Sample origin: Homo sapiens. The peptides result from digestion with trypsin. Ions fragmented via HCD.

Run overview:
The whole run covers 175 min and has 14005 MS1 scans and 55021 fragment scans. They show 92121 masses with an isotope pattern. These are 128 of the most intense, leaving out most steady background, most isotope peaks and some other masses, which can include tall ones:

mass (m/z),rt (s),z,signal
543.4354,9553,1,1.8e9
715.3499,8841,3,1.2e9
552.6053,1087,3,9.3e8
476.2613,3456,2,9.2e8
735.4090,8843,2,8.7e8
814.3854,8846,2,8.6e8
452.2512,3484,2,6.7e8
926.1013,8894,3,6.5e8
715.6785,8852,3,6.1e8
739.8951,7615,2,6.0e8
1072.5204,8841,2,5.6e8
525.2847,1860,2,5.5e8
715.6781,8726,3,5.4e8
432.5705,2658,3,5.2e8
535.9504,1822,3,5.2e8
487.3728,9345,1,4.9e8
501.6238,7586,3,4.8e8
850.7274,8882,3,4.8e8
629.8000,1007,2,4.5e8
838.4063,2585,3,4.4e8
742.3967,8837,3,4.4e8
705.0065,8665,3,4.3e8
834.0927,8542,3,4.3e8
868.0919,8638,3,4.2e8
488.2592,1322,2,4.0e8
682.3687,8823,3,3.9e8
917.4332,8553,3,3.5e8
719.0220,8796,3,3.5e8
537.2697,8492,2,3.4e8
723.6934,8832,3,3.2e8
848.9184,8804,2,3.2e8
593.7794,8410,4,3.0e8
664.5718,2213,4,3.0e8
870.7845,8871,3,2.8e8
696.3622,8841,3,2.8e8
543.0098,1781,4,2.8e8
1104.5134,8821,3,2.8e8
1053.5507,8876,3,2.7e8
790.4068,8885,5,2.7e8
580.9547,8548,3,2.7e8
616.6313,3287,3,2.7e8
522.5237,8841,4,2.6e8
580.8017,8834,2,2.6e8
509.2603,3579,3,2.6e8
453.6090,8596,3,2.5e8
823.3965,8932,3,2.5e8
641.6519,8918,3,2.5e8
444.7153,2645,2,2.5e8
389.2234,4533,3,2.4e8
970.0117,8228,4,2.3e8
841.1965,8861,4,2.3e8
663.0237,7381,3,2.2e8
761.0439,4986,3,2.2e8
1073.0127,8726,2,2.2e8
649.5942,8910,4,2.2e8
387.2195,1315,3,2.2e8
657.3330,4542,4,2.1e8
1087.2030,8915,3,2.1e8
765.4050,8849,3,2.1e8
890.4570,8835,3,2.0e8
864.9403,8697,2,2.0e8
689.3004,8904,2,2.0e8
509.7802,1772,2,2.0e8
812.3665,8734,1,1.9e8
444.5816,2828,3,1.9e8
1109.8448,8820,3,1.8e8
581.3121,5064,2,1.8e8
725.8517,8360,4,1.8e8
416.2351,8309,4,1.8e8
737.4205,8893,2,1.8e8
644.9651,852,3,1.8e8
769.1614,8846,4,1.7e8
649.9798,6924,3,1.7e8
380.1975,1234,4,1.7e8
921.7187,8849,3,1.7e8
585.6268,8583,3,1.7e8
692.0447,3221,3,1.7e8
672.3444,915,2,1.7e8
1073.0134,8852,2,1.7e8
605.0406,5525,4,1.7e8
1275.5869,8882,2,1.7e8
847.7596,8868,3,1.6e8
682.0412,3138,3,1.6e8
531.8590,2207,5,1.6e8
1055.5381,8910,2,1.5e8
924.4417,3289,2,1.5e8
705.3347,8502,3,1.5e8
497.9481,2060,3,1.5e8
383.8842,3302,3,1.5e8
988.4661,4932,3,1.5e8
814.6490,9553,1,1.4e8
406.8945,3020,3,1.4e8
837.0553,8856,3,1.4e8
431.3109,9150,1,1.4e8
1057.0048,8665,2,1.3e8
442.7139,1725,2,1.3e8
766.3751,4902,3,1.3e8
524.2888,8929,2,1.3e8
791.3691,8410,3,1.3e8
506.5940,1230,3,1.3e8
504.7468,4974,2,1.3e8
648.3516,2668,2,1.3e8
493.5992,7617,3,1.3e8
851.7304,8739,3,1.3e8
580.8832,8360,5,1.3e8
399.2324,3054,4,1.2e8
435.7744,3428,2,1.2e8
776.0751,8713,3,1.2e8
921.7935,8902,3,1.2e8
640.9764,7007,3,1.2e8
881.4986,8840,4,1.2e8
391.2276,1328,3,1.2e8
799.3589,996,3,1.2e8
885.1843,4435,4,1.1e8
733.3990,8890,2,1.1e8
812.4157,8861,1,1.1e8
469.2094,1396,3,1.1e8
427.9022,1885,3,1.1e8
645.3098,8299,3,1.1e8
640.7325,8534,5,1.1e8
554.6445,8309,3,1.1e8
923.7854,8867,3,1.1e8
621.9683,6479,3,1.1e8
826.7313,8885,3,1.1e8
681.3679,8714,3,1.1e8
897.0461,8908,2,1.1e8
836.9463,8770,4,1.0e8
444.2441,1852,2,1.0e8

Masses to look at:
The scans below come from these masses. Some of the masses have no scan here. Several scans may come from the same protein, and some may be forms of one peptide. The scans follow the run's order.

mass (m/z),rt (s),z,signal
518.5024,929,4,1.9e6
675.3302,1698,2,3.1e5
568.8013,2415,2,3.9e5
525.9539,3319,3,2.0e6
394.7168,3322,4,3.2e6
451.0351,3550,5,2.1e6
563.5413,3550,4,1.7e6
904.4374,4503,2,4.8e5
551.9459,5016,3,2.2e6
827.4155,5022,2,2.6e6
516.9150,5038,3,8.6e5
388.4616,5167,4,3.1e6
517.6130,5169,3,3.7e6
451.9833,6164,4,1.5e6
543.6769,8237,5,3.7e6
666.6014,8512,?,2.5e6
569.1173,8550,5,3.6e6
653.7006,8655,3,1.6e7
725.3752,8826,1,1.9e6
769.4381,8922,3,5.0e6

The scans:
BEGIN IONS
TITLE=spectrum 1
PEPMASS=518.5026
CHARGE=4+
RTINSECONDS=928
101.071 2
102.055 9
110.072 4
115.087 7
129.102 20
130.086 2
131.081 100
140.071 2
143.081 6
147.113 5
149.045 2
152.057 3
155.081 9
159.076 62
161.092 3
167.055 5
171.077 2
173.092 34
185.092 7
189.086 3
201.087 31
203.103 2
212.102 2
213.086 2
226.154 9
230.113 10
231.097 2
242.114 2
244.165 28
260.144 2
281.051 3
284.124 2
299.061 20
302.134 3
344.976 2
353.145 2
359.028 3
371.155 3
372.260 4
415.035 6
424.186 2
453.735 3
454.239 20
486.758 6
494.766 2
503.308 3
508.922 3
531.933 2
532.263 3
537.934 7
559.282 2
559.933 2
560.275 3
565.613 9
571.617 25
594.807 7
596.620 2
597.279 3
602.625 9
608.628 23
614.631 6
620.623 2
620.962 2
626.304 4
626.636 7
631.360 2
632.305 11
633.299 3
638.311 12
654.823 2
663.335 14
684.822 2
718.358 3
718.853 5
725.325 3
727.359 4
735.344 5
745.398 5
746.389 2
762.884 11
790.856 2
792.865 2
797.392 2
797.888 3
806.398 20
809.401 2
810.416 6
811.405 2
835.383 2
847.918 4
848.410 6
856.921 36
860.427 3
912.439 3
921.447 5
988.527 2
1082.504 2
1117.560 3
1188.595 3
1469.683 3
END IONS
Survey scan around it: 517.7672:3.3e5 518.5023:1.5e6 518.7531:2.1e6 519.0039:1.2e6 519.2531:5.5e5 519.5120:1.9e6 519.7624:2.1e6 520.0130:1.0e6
Possible identities:
  SAAETSAQHAEKDNQMKPK	99%
Protein: Ankyrin-3 (ANK3, Q12955)
Fragment annotation: imm(Q) at 101.071 | imm(E) at 102.055 | imm(H) at 110.072 | int. AA-CO at 115.087 | y1-H2O at 129.102 | y1-NH3 at 130.086 | a2 at 131.081 | int. AA at 143.081 | y1 at 147.113 | b2 at 159.076 | int. TS-CO at 161.092 | int. TS-H2O at 171.077 | int. AE-CO at 173.092 | int. TS at 189.086 | int. AE at 201.087 | int. ET-CO at 203.103 | b3-H2O at 212.102 | int. ET-H2O at 213.086 | y2-H2O at 226.154 | b3 at 230.113 | int. ET at 231.097 | y2 at 244.165 | int. MK at 260.144 | int. AET-H2O at 284.124 | int. AET at 302.134 | y3 at 372.260 | y8++ at 494.766 | y13+++ at 508.922 | y14+++ at 537.934 | y9++ at 559.282 | y15+++ at 571.617 | y10++ at 594.807 | b12-H2O++ at 597.279 | y16+++ at 614.631 | y5 at 631.360 | y17+++ at 638.311 | y11-NH3++ at 654.823 | y11++ at 663.335 | y12-H2O++ at 718.358 | y12-NH3++ at 718.853 | y12++ at 727.359 | y6 at 745.398 | y13++ at 762.884 | y14-H2O++ at 797.392 | y14-NH3++ at 797.888 | y14++ at 806.398 | y15-H2O++ at 847.918 | y15-NH3++ at 848.410 | y15++ at 856.921 | y7 at 860.427 | y16-H2O++ at 912.439 | y16++ at 921.447 | y8 at 988.527 | y9 at 1117.560 | y10 at 1188.595

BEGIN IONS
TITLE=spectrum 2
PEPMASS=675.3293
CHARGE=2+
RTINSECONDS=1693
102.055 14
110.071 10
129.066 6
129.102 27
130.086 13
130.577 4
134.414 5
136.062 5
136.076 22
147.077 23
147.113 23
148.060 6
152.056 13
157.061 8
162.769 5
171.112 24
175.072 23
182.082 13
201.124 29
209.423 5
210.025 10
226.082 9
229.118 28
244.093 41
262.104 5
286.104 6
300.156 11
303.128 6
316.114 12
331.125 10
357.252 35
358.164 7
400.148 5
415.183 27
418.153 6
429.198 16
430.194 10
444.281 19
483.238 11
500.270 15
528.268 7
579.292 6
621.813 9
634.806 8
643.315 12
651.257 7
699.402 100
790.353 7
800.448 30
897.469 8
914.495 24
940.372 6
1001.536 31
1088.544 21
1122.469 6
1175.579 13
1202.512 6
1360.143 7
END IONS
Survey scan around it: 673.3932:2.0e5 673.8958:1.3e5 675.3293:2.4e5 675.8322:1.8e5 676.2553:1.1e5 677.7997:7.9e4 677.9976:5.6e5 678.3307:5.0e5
Possible identities:
  SSSSSNTPSASPLK	99%
Protein: Ankyrin-3 (ANK3, Q12955)
Fragment annotation: y1-H2O at 129.102 | y1-NH3 at 130.086 | a2 at 147.077 | y1 at 147.113 | b2-H2O at 157.061 | b2 at 175.072 | b3-H2O at 244.093 | b3 at 262.104 | int. SNT at 303.128 | b4-H2O at 331.125 | y3 at 357.252 | b5-H2O at 418.153 | y4 at 444.281 | y12-H2O++ at 579.292 | b7 at 651.257 | y7 at 699.402 | y8 at 800.448 | y9-NH3 at 897.469 | y9 at 914.495 | y10 at 1001.536 | y11 at 1088.544 | y12 at 1175.579

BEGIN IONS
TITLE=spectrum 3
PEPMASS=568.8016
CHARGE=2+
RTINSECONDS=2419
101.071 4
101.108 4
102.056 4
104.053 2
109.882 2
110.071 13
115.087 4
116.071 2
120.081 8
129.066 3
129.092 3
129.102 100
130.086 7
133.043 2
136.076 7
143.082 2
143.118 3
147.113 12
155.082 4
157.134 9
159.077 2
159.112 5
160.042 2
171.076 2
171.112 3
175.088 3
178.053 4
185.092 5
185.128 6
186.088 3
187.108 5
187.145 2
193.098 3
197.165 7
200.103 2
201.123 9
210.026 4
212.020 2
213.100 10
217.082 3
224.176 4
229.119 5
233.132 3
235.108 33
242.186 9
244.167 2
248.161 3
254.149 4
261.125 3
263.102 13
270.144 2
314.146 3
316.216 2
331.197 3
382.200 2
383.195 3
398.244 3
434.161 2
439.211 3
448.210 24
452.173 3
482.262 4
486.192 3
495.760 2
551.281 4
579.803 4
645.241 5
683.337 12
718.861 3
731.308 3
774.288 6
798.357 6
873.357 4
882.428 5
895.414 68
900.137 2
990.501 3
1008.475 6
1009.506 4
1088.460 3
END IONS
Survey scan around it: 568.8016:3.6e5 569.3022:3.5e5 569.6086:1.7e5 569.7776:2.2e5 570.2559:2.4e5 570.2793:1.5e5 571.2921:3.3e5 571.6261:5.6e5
Possible identities:
  KLPDSNSFTK	99%
Protein: Ankyrin-3 (ANK3, Q12955)
Fragment annotation: a1 at 101.108 | imm(F) at 120.081 | y1-H2O at 129.102 | y1-NH3 at 130.086 | y1 at 147.113 | b2-H2O at 224.176 | b2 at 242.186 | y2 at 248.161 | y8-H2O++ at 439.211 | y8++ at 448.210 | y4 at 482.262 | y6 at 683.337 | y7 at 798.357 | y8 at 895.414 | b9 at 990.501

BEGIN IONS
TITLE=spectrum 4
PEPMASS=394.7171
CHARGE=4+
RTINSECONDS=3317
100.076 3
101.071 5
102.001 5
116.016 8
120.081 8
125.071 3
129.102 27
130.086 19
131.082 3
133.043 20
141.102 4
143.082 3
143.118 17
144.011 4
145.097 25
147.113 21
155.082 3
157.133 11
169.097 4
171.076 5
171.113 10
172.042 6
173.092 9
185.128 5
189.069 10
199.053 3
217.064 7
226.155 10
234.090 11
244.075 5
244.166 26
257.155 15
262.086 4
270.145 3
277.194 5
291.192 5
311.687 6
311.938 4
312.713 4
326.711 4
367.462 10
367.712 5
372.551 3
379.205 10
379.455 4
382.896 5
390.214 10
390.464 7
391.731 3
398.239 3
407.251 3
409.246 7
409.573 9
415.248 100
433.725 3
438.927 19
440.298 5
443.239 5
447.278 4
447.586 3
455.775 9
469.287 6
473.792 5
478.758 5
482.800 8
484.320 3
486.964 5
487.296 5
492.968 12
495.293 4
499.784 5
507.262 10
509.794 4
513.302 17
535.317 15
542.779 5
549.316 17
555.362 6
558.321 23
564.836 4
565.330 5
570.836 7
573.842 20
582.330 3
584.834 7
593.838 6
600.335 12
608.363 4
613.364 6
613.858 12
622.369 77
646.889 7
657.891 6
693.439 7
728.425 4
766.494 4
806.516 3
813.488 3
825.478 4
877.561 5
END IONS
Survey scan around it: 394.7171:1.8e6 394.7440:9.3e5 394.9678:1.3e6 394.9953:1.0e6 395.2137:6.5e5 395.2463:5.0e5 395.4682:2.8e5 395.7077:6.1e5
Possible identities:
  C[Carbamidomethyl]TAPTRITC[Carbamidomethyl]RLVK	90%
Protein: Ankyrin-3 (ANK3, Q12955)
Fragment annotation: y1-H2O at 129.102 | y1-NH3 at 130.086 | a1 at 133.043 | y1 at 147.113 | a2 at 234.090 | b2-H2O at 244.075 | b2 at 262.086 | int. TAP at 270.145 | y10++++ at 311.687 | y10++++ isotope at 311.938 | y9+++ at 382.896 | precursor-H2O++++ at 390.214 | precursor-NH3++++ at 390.464 | y10+++ at 415.248 | y11+++ at 438.927 | y9-H2O++ at 564.836 | y9-NH3++ at 565.330 | y9++ at 573.842 | y10-H2O++ at 613.364 | y10-NH3++ at 613.858 | y10++ at 622.369 | y11++ at 657.891
Another precursor seems to contribute: VAIIRTPPKSPATPK (4+, m/z 394.74): b2 at 171.113 | y2 at 244.166 | y5 at 513.302 | y6 at 600.335 | y7 at 728.425 | y8 at 825.478

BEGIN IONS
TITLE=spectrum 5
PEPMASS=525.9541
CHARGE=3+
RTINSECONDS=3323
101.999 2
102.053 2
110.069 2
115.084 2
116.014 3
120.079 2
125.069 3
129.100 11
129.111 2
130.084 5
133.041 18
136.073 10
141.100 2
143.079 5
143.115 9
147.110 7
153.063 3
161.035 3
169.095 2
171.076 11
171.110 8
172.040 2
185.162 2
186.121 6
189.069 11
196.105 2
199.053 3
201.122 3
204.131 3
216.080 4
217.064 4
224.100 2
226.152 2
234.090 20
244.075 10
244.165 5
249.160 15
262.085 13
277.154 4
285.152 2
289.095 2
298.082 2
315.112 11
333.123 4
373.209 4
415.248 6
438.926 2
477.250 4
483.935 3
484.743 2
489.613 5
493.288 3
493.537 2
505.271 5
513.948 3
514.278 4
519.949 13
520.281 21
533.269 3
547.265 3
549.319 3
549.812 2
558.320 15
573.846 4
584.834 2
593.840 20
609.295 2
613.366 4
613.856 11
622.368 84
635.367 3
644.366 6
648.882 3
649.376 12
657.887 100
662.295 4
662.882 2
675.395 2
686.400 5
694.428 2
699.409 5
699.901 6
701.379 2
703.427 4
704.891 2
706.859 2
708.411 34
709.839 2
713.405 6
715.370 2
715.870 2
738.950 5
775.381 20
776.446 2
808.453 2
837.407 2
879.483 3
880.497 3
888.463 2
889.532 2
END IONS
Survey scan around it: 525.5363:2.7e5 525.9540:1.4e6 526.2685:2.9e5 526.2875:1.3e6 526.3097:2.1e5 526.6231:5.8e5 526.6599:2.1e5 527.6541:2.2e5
Same neutral mass as scan 4, at another charge and at about the same time. Recurring here: that scan's b2, y1, y9++, y10++, y10+++, y11++ and y11+++.
Possible identities:
  C[Carbamidomethyl]TAPTRITC[Carbamidomethyl]RLVK	99%
Protein: Ankyrin-3 (ANK3, Q12955)
Fragment annotation: y1-NH3 at 130.084 | a1 at 133.041 | y1 at 147.110 | a2 at 234.090 | b2-H2O at 244.075 | b2 at 262.085 | b3-H2O at 315.112 | b3 at 333.123 | y10+++ at 415.248 | y11+++ at 438.926 | precursor-H2O+++ at 519.949 | precursor-NH3+++ at 520.281 | y9++ at 573.846 | b10++ at 609.295 | y10-H2O++ at 613.366 | y10-NH3++ at 613.856 | y10++ at 622.368 | y11-H2O++ at 648.882 | y11-NH3++ at 649.376 | y11++ at 657.887 | y5 at 675.395 | y12-H2O++ at 699.409 | y12-NH3++ at 699.901 | b12-NH3++ at 706.859 | y12++ at 708.411 | b12++ at 715.370 | b12++ isotope at 715.870 | y6 at 776.446 | y7 at 889.532
Another precursor seems to contribute: YILDSSPEK (2+, m/z 526.27): b2 at 277.154 | y3 at 373.209 | y6 at 662.295 | y7 at 775.381 | y8 at 888.463

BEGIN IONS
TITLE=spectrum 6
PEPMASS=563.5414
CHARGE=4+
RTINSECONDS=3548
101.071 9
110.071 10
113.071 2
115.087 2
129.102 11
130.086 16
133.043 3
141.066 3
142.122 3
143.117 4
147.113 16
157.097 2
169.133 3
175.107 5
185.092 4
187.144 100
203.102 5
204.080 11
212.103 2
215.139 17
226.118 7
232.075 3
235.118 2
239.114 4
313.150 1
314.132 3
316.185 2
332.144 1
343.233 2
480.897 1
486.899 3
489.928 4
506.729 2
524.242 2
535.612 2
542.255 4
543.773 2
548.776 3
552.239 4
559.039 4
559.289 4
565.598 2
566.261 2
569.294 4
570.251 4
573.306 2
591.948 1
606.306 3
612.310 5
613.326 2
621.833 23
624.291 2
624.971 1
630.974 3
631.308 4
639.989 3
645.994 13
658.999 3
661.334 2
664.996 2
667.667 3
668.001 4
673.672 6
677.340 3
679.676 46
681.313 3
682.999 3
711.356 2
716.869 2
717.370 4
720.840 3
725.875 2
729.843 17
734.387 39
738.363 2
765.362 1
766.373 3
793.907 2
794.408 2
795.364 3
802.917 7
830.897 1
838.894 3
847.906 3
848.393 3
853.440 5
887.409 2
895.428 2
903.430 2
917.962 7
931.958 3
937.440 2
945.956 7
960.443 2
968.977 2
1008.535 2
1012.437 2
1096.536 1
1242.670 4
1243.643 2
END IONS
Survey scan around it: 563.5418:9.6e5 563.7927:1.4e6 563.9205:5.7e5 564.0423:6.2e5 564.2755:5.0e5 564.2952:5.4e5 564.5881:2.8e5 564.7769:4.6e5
Possible identities:
  TLTTETHPQPHFSRTSSPVK	99%
Protein: Ankyrin-3 (ANK3, Q12955)
Fragment annotation: imm(Q) at 101.071 | imm(H) at 110.071 | y1-H2O at 129.102 | y1-NH3 at 130.086 | y1 at 147.113 | int. SP-CO at 157.097 | int. TT-CO at 175.107 | int. SP at 185.092 | a2 at 187.144 | int. TT at 203.102 | b2 at 215.139 | int. PQ at 226.118 | int. HP at 235.118 | int. TH at 239.114 | int. TTE-H2O at 314.132 | b3 at 316.185 | int. TTE at 332.144 | y3 at 343.233 | y13+++ at 489.928 | y14+++ at 535.612 | precursor-H2O++++ at 559.039 | precursor-NH3++++ at 559.289 | y15+++ at 569.294 | y10++ at 573.306 | y16+++ at 612.310 | y11++ at 621.833 | y17+++ at 645.994 | y18+++ at 679.676 | y19+++ at 717.370 | y13-NH3++ at 725.875 | y13++ at 734.387 | b7-H2O at 766.373 | y14-H2O++ at 793.907 | y14-NH3++ at 794.408 | y14++ at 802.917 | y15++ at 853.440 | y16++ at 917.962 | b17-H2O++ at 945.956

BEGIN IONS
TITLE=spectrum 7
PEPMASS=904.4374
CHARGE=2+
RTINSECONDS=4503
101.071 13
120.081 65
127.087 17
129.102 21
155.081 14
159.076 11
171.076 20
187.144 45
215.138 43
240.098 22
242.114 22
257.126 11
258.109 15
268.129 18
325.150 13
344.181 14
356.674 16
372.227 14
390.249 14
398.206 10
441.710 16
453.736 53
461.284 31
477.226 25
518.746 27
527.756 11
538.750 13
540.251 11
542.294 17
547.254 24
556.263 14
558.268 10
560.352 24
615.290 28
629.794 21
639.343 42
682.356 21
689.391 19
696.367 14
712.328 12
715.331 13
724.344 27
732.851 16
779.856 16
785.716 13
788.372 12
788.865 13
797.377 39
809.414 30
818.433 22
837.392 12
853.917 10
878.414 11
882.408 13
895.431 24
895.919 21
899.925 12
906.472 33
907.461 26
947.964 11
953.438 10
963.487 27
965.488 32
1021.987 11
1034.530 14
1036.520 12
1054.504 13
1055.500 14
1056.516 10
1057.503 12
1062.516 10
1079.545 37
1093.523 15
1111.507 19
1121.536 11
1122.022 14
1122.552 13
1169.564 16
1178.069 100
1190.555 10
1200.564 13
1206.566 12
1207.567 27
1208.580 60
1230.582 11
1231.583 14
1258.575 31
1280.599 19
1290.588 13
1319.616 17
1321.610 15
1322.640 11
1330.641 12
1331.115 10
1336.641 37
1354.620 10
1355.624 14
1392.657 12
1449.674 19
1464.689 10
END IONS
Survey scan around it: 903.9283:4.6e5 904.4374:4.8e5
Possible identities:
  TLEQQENFEEVARSK	90%
Protein: Ankyrin-3 (ANK3, Q12955)
Fragment annotation: imm(Q) at 101.071 | imm(F) at 120.081 | y1-H2O at 129.102 | a2 at 187.144 | b2 at 215.138 | b3 at 344.181 | y3 at 390.249 | y4 at 461.284 | y5 at 560.352 | y6 at 689.391 | y12-NH3++ at 724.344 | y12++ at 732.851 | y13-H2O++ at 788.372 | y13-NH3++ at 788.865 | y13++ at 797.377 | y7 at 818.433 | y14++ at 853.917 | precursor-H2O++ at 895.431 | precursor-NH3++ at 895.919 | y8 at 965.488 | y9-NH3 at 1062.516 | y9 at 1079.545 | y10 at 1208.580 | y11-NH3 at 1319.616 | y11 at 1336.641 | y12 at 1464.689

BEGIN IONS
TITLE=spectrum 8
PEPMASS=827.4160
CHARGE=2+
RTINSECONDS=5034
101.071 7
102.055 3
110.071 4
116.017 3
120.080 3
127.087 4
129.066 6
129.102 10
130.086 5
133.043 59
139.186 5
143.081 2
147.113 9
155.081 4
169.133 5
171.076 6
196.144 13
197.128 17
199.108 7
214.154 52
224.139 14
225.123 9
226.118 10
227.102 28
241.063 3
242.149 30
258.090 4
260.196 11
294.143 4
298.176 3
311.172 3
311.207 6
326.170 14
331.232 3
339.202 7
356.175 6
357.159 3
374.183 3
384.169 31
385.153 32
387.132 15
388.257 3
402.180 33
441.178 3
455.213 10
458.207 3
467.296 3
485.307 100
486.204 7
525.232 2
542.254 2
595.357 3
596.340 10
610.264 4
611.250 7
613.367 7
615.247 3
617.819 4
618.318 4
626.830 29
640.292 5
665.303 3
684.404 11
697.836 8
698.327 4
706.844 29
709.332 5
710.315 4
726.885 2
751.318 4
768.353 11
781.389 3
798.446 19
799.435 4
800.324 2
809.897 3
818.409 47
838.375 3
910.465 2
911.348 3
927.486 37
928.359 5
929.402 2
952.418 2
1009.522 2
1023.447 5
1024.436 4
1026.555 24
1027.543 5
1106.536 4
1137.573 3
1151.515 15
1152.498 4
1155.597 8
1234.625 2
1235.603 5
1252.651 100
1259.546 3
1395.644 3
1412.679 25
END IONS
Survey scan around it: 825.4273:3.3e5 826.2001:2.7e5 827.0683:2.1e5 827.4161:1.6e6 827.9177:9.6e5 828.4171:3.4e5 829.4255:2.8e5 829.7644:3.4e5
Possible identities:
  QIC[Carbamidomethyl]PEVENAQPGALK	99%
Protein: Medium-chain acyl-CoA ligase ACSF2, mitochondrial (ACSF2, Q96CM8)
Fragment annotation: a1 at 101.071 | imm(E) at 102.055 | int. PG-CO at 127.087 | int. GA at 129.066 | y1-H2O at 129.102 | y1-NH3 at 130.086 | imm(C(cam)) at 133.043 | y1 at 147.113 | int. PG at 155.081 | int. PE-CO at 199.108 | a2 at 214.154 | b2-H2O at 224.139 | b2-NH3 at 225.123 | int. QP at 226.118 | int. PE at 227.102 | b2 at 242.149 | int. C[Carbamidomethyl]P at 258.090 | y2 at 260.196 | int. PEV at 326.170 | y3 at 331.232 | int. PGAL at 339.202 | a3 at 374.183 | b3-H2O at 384.169 | b3-NH3 at 385.153 | int. C[Carbamidomethyl]PE at 387.132 | y4 at 388.257 | b3 at 402.180 | int. PEVE at 455.213 | y5 at 485.307 | int. C[Carbamidomethyl]PEV at 486.204 | y6-NH3 at 596.340 | b5-H2O at 610.264 | b5-NH3 at 611.250 | y6 at 613.367 | y12-H2O++ at 617.819 | y12-NH3++ at 618.318 | y12++ at 626.830 | int. PEVENA at 640.292 | y7 at 684.404 | y13-H2O++ at 697.836 | y13-NH3++ at 698.327 | y13++ at 706.844 | b6-H2O at 709.332 | b6-NH3 at 710.315 | y8 at 798.446 | precursor-H2O++ at 818.409 | b7-H2O at 838.375 | y9-NH3 at 910.465 | y9 at 927.486 | b8-H2O at 952.418 | y10-NH3 at 1009.522 | b9-H2O at 1023.447 | b9-NH3 at 1024.436 | y10 at 1026.555 | b10-H2O at 1151.515 | b10-NH3 at 1152.498 | y11 at 1155.597 | y12 at 1252.651 | y13-NH3 at 1395.644 | y13 at 1412.679

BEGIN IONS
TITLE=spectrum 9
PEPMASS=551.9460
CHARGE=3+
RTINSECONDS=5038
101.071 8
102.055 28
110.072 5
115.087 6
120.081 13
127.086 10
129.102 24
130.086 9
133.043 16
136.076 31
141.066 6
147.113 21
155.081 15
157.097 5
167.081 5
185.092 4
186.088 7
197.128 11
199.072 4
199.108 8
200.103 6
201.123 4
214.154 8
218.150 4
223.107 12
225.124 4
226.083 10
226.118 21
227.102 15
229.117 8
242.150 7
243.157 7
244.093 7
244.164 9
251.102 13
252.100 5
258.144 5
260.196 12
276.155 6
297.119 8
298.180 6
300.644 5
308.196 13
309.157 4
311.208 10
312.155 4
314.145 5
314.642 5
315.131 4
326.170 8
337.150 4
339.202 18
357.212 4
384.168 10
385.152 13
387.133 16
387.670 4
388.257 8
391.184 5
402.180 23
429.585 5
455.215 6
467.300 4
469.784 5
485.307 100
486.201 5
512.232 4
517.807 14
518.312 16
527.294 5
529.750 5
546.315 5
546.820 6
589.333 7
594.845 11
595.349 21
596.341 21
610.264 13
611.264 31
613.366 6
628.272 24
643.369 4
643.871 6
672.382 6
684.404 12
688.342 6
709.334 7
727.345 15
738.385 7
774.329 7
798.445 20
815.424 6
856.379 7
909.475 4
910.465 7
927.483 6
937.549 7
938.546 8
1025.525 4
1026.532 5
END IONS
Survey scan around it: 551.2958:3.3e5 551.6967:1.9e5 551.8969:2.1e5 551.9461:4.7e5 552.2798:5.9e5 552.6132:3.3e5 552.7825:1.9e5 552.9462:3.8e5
The same neutral mass as scan 8, in a different charge state and at about the same time. Shared peaks include that scan's y1, y2, y4, y5, y6, y7, y8 and y9.
Possible identities:
  QIC[Carbamidomethyl]PEVENAQPGALK	99%
Protein: Medium-chain acyl-CoA ligase ACSF2, mitochondrial (ACSF2, Q96CM8)
Fragment annotation: a1 at 101.071 | imm(E) at 102.055 | y1-H2O at 129.102 | y1-NH3 at 130.086 | imm(C(cam)) at 133.043 | y1 at 147.113 | a2 at 214.154 | b2-NH3 at 225.124 | int. PGA at 226.118 | b2 at 242.150 | y5++ at 243.157 | y2 at 260.196 | int. ENA-H2O at 297.119 | int. NAQ at 314.145 | int. ENA at 315.131 | int. PEV at 326.170 | int. PGAL at 339.202 | b3-H2O at 384.168 | b3-NH3 at 385.152 | int. C[Carbamidomethyl]PE at 387.133 | y4 at 388.257 | b3 at 402.180 | int. PEVE at 455.215 | y5 at 485.307 | int. C[Carbamidomethyl]PEV at 486.201 | y6-NH3 at 596.341 | b5-H2O at 610.264 | y6 at 613.366 | b5 at 628.272 | y7 at 684.404 | b6-H2O at 709.334 | b6 at 727.345 | y8 at 798.445 | b7 at 856.379 | y9-H2O at 909.475 | y9-NH3 at 910.465 | y9 at 927.483

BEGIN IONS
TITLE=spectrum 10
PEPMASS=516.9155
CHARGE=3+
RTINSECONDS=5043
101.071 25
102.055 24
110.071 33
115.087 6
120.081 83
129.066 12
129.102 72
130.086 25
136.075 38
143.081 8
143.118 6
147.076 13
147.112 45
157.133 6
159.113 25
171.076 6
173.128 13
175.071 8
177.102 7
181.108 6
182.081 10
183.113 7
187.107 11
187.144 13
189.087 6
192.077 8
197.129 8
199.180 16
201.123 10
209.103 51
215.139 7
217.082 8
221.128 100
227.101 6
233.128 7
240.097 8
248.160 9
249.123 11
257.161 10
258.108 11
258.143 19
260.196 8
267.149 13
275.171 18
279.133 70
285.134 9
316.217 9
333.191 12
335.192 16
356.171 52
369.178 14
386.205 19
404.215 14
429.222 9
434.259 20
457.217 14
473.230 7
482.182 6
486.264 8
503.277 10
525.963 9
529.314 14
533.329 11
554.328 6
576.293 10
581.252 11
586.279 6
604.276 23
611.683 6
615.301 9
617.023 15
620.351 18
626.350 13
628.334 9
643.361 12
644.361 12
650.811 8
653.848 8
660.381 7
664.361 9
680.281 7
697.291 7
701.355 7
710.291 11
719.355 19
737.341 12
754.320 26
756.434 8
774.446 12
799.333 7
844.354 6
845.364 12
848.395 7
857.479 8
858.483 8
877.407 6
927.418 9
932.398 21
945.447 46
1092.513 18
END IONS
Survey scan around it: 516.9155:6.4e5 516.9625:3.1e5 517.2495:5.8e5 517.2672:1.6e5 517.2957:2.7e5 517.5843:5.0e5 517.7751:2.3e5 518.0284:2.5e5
Possible identities:
  TFAHFPEDTVEQK	99%
Protein: Medium-chain acyl-CoA ligase ACSF2, mitochondrial (ACSF2, Q96CM8)
Fragment annotation: imm(Q) at 101.071 | imm(E) at 102.055 | imm(H) at 110.071 | imm(F) at 120.081 | y1-H2O at 129.102 | y1-NH3 at 130.086 | y1 at 147.112 | a2 at 221.128 | b2 at 249.123 | y2-H2O at 257.161 | y2-NH3 at 258.143 | y2 at 275.171 | int. FAH at 356.171 | y3-H2O at 386.205 | y3 at 404.215 | a4 at 429.222 | b4 at 457.217 | y8++ at 473.230 | y4-NH3 at 486.264 | y4 at 503.277 | a5 at 576.293 | b5-H2O at 586.279 | b5 at 604.276 | y10++ at 615.301 | y11++ at 650.811 | y6 at 719.355 | y7 at 848.395 | y8 at 945.447 | y9 at 1092.513

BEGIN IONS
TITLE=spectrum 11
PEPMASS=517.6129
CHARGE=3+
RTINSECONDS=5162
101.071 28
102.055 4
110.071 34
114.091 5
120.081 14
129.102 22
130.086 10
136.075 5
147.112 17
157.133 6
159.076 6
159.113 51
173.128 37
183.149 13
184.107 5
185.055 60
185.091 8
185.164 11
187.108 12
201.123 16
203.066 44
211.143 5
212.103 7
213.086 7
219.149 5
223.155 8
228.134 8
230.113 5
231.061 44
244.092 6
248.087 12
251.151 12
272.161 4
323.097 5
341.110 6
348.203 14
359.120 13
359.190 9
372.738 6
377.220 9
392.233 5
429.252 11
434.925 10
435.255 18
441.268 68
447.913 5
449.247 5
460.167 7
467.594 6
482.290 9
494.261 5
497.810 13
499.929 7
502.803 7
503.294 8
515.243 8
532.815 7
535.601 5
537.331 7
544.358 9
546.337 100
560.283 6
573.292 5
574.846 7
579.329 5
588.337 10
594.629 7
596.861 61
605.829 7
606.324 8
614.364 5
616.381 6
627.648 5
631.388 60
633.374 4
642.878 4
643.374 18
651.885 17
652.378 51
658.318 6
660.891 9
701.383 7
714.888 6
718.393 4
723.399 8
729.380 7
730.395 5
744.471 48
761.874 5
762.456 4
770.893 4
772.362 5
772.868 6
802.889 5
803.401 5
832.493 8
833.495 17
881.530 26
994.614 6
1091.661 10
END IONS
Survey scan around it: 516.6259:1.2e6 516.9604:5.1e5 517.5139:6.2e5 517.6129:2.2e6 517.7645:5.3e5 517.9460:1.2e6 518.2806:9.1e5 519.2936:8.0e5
Possible identities:
  DDQTPLHISARLGK	99%
Protein: Ankyrin-3 (ANK3, Q12955)
Fragment annotation: imm(Q) at 101.071 | imm(H) at 110.071 | y1-H2O at 129.102 | y1-NH3 at 130.086 | y1 at 147.112 | int. SA at 159.076 | y3++ at 159.113 | int. IS-CO at 173.128 | int. PL-CO at 183.149 | y2-NH3 at 187.108 | int. IS at 201.123 | a2 at 203.066 | int. PL at 211.143 | int. QT-H2O at 212.103 | int. LH-CO at 223.155 | int. QT at 230.113 | b2 at 231.061 | int. DQ at 244.092 | int. LH at 251.151 | int. ISA at 272.161 | b3-H2O at 341.110 | int. PLH at 348.203 | b3 at 359.120 | y7++ at 372.738 | y8++ at 441.268 | int. TPLH at 449.247 | b4 at 460.167 | y9++ at 497.810 | y10-H2O++ at 537.331 | y5 at 544.358 | y10++ at 546.337 | y11++ at 596.861 | y6-NH3 at 614.364 | y6 at 631.388 | y12-H2O++ at 651.885 | y12-NH3++ at 652.378 | y12++ at 660.891 | y7 at 744.471 | y8 at 881.530 | y9 at 994.614 | y10 at 1091.661

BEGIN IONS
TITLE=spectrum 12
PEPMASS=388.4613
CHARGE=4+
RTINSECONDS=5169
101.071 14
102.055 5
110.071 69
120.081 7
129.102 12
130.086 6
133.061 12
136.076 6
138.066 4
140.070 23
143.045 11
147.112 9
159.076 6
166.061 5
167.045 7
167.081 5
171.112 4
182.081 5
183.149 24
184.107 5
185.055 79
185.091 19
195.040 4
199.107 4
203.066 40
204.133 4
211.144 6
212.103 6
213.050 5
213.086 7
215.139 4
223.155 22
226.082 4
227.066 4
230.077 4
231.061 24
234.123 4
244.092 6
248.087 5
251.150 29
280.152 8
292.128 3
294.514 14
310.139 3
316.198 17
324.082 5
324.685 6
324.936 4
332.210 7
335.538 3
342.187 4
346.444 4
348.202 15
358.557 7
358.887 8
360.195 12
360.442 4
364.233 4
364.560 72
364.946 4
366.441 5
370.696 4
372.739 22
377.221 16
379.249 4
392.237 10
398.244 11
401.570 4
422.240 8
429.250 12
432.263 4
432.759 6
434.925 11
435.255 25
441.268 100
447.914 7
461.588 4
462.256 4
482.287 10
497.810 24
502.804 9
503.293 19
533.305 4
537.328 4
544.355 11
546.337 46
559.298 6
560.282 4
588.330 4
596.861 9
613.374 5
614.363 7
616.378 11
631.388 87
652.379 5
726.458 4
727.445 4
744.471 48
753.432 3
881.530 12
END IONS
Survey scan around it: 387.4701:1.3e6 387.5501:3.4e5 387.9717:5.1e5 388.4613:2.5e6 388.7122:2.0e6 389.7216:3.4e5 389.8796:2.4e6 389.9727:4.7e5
Same neutral mass as scan 11, in a different charge state and at about the same time. Shared peaks include that scan's y6, y7, y7++, y8, y8++, y9++, y10++ and y11++.
Possible identities:
  DDQTPLHISARLGK	99%
Protein: Ankyrin-3 (ANK3, Q12955)
Fragment annotation: imm(Q) at 101.071 | imm(H) at 110.071 | y1-H2O at 129.102 | y1-NH3 at 130.086 | y1 at 147.112 | int. SA at 159.076 | int. LG at 171.112 | int. PL-CO at 183.149 | int. TP at 199.107 | a2 at 203.066 | y2 at 204.133 | int. PL at 211.144 | b2-H2O at 213.050 | int. LH-CO at 223.155 | b2 at 231.061 | int. DQ at 244.092 | int. LH at 251.150 | y8+++ at 294.514 | y6++ at 316.198 | y9+++ at 332.210 | int. PLH at 348.202 | int. LHI at 364.233 | y10+++ at 364.560 | y7++ at 372.739 | y11+++ at 398.244 | y8-H2O++ at 432.263 | y8-NH3++ at 432.759 | y8++ at 441.268 | y9++ at 497.810 | y10-H2O++ at 537.328 | y5 at 544.355 | y10++ at 546.337 | y11++ at 596.861 | y6-H2O at 613.374 | y6-NH3 at 614.363 | y6 at 631.388 | y12-NH3++ at 652.379 | y7-H2O at 726.458 | y7-NH3 at 727.445 | y7 at 744.471 | y8 at 881.530

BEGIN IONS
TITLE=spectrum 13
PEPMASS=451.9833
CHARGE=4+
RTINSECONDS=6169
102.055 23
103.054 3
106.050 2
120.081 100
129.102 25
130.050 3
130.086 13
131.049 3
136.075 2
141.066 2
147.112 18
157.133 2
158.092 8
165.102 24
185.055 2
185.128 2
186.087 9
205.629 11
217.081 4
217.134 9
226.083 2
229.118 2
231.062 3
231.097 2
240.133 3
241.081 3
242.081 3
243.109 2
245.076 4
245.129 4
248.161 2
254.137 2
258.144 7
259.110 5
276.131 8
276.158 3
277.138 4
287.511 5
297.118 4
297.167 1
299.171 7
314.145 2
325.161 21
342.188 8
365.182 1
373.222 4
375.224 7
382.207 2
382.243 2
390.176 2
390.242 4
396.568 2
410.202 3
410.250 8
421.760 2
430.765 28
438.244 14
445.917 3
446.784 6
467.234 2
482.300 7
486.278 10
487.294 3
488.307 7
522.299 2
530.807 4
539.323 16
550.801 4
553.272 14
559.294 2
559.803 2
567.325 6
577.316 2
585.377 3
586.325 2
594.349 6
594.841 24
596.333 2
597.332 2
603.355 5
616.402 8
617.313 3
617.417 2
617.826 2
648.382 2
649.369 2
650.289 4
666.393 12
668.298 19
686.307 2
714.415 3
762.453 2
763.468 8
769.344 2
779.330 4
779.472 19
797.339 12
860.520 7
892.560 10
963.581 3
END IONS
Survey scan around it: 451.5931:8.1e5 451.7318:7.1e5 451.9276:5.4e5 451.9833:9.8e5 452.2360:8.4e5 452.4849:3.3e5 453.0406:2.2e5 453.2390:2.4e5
Possible identities:
  EGRIDDEEPFKIVEK picked at isotope +1	99%
Protein: Ankyrin-3 (ANK3, Q12955)
Fragment annotation: a1 at 102.055 | imm(F) at 120.081 | y1-H2O at 129.102 | y1-NH3 at 130.086 | y1 at 147.112 | int. DE-CO at 217.081 | int. PF-CO at 217.134 | int. ID at 229.118 | int. DD at 231.062 | int. DE at 245.076 | int. PF at 245.129 | y2-H2O at 258.144 | y2 at 276.158 | b5-H2O++ at 277.138 | y7+++ at 287.511 | b3-H2O at 325.161 | int. PFK at 373.222 | y3 at 375.224 | y6++ at 382.243 | y7-H2O++ at 421.760 | y7++ at 430.765 | b4-H2O at 438.244 | y8-H2O++ at 486.278 | y4 at 488.307 | y9-H2O++ at 550.801 | b14+++ at 553.272 | y9++ at 559.803 | int. PFKIV at 585.377 | y5 at 616.402 | y10++ at 617.313 | b11-NH3++ at 650.289 | b6-H2O at 668.298 | b6 at 686.307 | int. PFKIVE at 714.415 | y6 at 763.468 | b7-H2O at 797.339 | y7 at 860.520

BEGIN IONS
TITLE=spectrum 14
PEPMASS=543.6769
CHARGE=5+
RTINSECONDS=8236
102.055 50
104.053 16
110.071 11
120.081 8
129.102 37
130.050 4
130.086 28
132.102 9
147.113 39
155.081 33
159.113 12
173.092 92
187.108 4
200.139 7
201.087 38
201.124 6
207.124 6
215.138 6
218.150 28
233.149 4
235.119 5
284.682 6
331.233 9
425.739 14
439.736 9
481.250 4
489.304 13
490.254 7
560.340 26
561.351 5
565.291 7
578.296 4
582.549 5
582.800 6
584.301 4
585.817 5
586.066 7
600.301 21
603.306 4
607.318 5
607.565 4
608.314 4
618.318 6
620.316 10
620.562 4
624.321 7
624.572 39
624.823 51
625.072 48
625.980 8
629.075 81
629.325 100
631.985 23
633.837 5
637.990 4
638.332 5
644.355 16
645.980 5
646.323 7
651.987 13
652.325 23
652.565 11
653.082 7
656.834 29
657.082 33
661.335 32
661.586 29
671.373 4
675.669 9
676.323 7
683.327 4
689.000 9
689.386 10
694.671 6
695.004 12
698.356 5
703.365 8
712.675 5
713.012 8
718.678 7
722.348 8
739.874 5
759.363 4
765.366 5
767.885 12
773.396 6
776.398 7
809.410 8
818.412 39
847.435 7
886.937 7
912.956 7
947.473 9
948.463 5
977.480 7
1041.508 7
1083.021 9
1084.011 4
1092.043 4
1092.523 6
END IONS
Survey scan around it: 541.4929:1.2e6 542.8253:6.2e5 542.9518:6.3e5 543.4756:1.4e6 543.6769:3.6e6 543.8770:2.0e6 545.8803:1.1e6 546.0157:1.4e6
Possible identities:
  AESVGRIMPHTEARIMNMEAGTLAK picked at isotope +1	99%
Protein: Medium-chain acyl-CoA ligase ACSF2, mitochondrial (ACSF2, Q96CM8)
Fragment annotation: imm(E) at 102.055 | imm(M) at 104.053 | imm(H) at 110.071 | y1-H2O at 129.102 | y1-NH3 at 130.086 | y1 at 147.113 | a2 at 173.092 | y2-H2O at 200.139 | b2 at 201.087 | y2-NH3 at 201.124 | y2 at 218.150 | y3 at 331.233 | y5 at 489.304 | y6 at 560.340 | b6 at 600.301 | b17+++ at 631.985 | y7-H2O at 671.373 | b18+++ at 675.669 | y7 at 689.386 | y13++ at 703.365 | b19+++ at 718.678 | y14++ at 767.885 | y21+++ at 776.398 | y22+++ at 809.410 | y15++ at 818.412 | y16++ at 886.937 | b17++ at 947.473

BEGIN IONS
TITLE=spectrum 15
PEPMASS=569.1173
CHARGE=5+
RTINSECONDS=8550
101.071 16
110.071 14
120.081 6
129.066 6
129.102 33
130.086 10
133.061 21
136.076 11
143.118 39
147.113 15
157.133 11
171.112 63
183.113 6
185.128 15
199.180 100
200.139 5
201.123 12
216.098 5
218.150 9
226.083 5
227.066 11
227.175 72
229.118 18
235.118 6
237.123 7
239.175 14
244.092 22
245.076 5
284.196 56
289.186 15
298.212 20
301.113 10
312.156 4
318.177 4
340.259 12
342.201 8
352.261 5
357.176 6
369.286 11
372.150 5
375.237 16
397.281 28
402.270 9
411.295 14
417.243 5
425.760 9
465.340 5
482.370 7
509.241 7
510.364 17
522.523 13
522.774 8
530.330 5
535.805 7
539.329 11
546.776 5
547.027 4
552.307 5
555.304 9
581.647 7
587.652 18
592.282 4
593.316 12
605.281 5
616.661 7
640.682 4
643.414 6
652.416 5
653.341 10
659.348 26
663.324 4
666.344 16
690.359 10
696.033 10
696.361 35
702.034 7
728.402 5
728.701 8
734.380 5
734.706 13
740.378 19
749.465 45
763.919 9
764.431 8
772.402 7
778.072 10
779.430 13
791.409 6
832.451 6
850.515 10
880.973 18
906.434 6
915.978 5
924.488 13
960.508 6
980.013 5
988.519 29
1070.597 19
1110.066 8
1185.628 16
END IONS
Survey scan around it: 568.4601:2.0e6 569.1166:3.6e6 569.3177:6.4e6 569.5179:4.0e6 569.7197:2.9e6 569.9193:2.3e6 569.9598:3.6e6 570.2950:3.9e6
Possible identities:
  VALLLLDQGASPHAAAKN[Deamidated]GYTPLHIAAK	99%
Protein: Ankyrin-3 (ANK3, Q12955)
Fragment annotation: imm(Q) at 101.071 | imm(H) at 110.071 | int. GA at 129.066 | y1-H2O at 129.102 | y1-NH3 at 130.086 | imm(Y) at 136.076 | a2 at 143.118 | y1 at 147.113 | int. AL-CO at 157.133 | b2 at 171.112 | int. AL at 185.128 | int. LL-CO at 199.180 | y2-H2O at 200.139 | y2-NH3 at 201.123 | int. GAS at 216.098 | y2 at 218.150 | int. LL at 227.175 | int. LD at 229.118 | int. PH at 235.118 | int. DQ at 244.092 | b3 at 284.196 | y3 at 289.186 | int. ALL at 298.212 | int. DQG at 301.113 | int. LLL at 340.259 | int. LLD at 342.201 | int. LDQ at 357.176 | a4 at 369.286 | int. DQGA at 372.150 | y7++ at 375.237 | b4 at 397.281 | y4 at 402.270 | int. ALLL at 411.295 | y8-NH3++ at 417.243 | y8++ at 425.760 | a5 at 482.370 | b5 at 510.364 | y10++ at 535.805 | y5 at 539.329 | y16+++ at 555.304 | y17+++ at 587.652 | y11++ at 593.316 | y18+++ at 616.661 | y6 at 652.416 | y20+++ at 659.348 | y21+++ at 702.034 | y14++ at 728.402 | y22+++ at 740.378 | y7 at 749.465 | y15++ at 763.919 | y23+++ at 778.072 | y16++ at 832.451 | y8 at 850.515 | y17++ at 880.973 | y18-NH3++ at 915.978 | y18++ at 924.488 | y20-NH3++ at 980.013 | y20++ at 988.519 | y10 at 1070.597 | y22++ at 1110.066 | y11 at 1185.628

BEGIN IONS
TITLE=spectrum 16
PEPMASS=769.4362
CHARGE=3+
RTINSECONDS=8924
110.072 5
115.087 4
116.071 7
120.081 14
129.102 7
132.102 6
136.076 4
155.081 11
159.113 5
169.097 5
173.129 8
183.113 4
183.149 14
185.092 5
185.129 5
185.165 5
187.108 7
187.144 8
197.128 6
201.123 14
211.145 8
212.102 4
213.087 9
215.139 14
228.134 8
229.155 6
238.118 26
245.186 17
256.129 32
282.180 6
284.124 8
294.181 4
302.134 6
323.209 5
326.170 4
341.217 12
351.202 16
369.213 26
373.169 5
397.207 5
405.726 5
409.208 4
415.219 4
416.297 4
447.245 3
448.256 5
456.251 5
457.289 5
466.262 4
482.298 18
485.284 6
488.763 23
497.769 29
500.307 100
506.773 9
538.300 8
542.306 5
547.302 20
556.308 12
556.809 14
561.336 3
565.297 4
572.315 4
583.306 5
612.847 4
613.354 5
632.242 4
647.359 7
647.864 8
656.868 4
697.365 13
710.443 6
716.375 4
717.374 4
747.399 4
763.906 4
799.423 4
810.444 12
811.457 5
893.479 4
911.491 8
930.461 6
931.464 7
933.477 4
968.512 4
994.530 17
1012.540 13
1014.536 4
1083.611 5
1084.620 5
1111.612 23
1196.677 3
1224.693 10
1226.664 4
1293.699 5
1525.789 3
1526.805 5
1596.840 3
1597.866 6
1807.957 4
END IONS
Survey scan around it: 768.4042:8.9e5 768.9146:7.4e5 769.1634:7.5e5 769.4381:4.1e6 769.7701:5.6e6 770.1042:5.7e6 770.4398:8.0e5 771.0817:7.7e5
Possible identities:
  SQRLPDLTTVISVDAPLPGTLL	99%
Protein: Medium-chain acyl-CoA ligase ACSF2, mitochondrial (ACSF2, Q96CM8)
Fragment annotation: y1 at 132.102 | int. PG at 155.081 | int. SV-CO at 159.113 | int. AP at 169.097 | int. TV-CO at 173.129 | int. TV-H2O at 183.113 | int. LP-CO at 183.149 | int. PD-CO at 185.092 | int. SV at 187.108 | int. LT-CO at 187.144 | int. LT-H2O at 197.128 | int. TV at 201.123 | int. LP at 211.145 | int. PD at 213.087 | int. LT at 215.139 | int. PGT-H2O at 238.118 | y2 at 245.186 | int. PGT at 256.129 | int. APL at 282.180 | int. DAP at 284.124 | int. SVD at 302.134 | int. LPD at 326.170 | int. LPGT at 369.213 | int. SVDA at 373.169 | b7-NH3++ at 397.207 | b7++ at 405.726 | int. ISVD at 415.219 | b8-H2O++ at 447.245 | b8++ at 456.251 | a4 at 457.289 | int. PLPGT at 466.262 | y5-H2O at 482.298 | b4 at 485.284 | b9-H2O++ at 497.769 | y5 at 500.307 | b9++ at 506.773 | b10-H2O++ at 547.302 | b10++ at 556.308 | b10++ isotope at 556.809 | b11++ at 612.847 | b11++ isotope at 613.354 | b12-H2O++ at 647.359 | b12-H2O++ isotope at 647.864 | b6 at 697.365 | y7 at 710.443 | b7 at 810.444 | b8-H2O at 893.479 | b8 at 911.491 | b9-H2O at 994.530 | b9 at 1012.540 | a10 at 1083.611 | a10 isotope at 1084.620 | b10 at 1111.612 | b11 at 1224.693 | b12-H2O at 1293.699 | b15 at 1596.840

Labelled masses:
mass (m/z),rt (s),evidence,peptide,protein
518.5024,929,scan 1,SAAETSAQHAEKDNQMKPK,ANK3
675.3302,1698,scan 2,SSSSSNTPSASPLK,ANK3
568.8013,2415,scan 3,KLPDSNSFTK,ANK3
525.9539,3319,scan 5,C[Carbamidomethyl]TAPTRITC[Carbamidomethyl]RLVK,ANK3
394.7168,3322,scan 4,C[Carbamidomethyl]TAPTRITC[Carbamidomethyl]RLVK,ANK3
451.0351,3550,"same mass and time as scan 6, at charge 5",TLTTETHPQPHFSRTSSPVK,ANK3
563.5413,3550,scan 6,TLTTETHPQPHFSRTSSPVK,ANK3
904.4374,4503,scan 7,TLEQQENFEEVARSK,ANK3
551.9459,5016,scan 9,QIC[Carbamidomethyl]PEVENAQPGALK,ACSF2
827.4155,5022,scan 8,QIC[Carbamidomethyl]PEVENAQPGALK,ACSF2
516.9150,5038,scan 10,TFAHFPEDTVEQK,ACSF2
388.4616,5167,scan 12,DDQTPLHISARLGK,ANK3
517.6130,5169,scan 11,DDQTPLHISARLGK,ANK3
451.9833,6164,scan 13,EGRIDDEEPFKIVEK picked at isotope +1,ANK3
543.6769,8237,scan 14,AESVGRIMPHTEARIMNMEAGTLAK picked at isotope +1,ACSF2
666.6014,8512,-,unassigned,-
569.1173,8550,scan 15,VALLLLDQGASPHAAAKN[Deamidated]GYTPLHIAAK,ANK3
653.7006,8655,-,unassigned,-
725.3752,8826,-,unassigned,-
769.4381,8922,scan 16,SQRLPDLTTVISVDAPLPGTLL,ACSF2

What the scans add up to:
- Scans 1, 2, 3, 4, 5, 6, 7, 11, 12, 13 and 15: 9 peptides of Ankyrin-3 (ANK3, Q12955). These scans cover residues 498-511, 613-640, 1014-1026, 1341-1355, 1525-1538, 1838-1847, 1858-1877, 1936-1950 and 2307-2325 of its 4377 residues.
- Scans 8, 9, 10, 14 and 16: 4 peptides of Medium-chain acyl-CoA ligase ACSF2, mitochondrial (ACSF2, Q96CM8). These scans cover residues 192-228 and 417-454 of its 615 residues.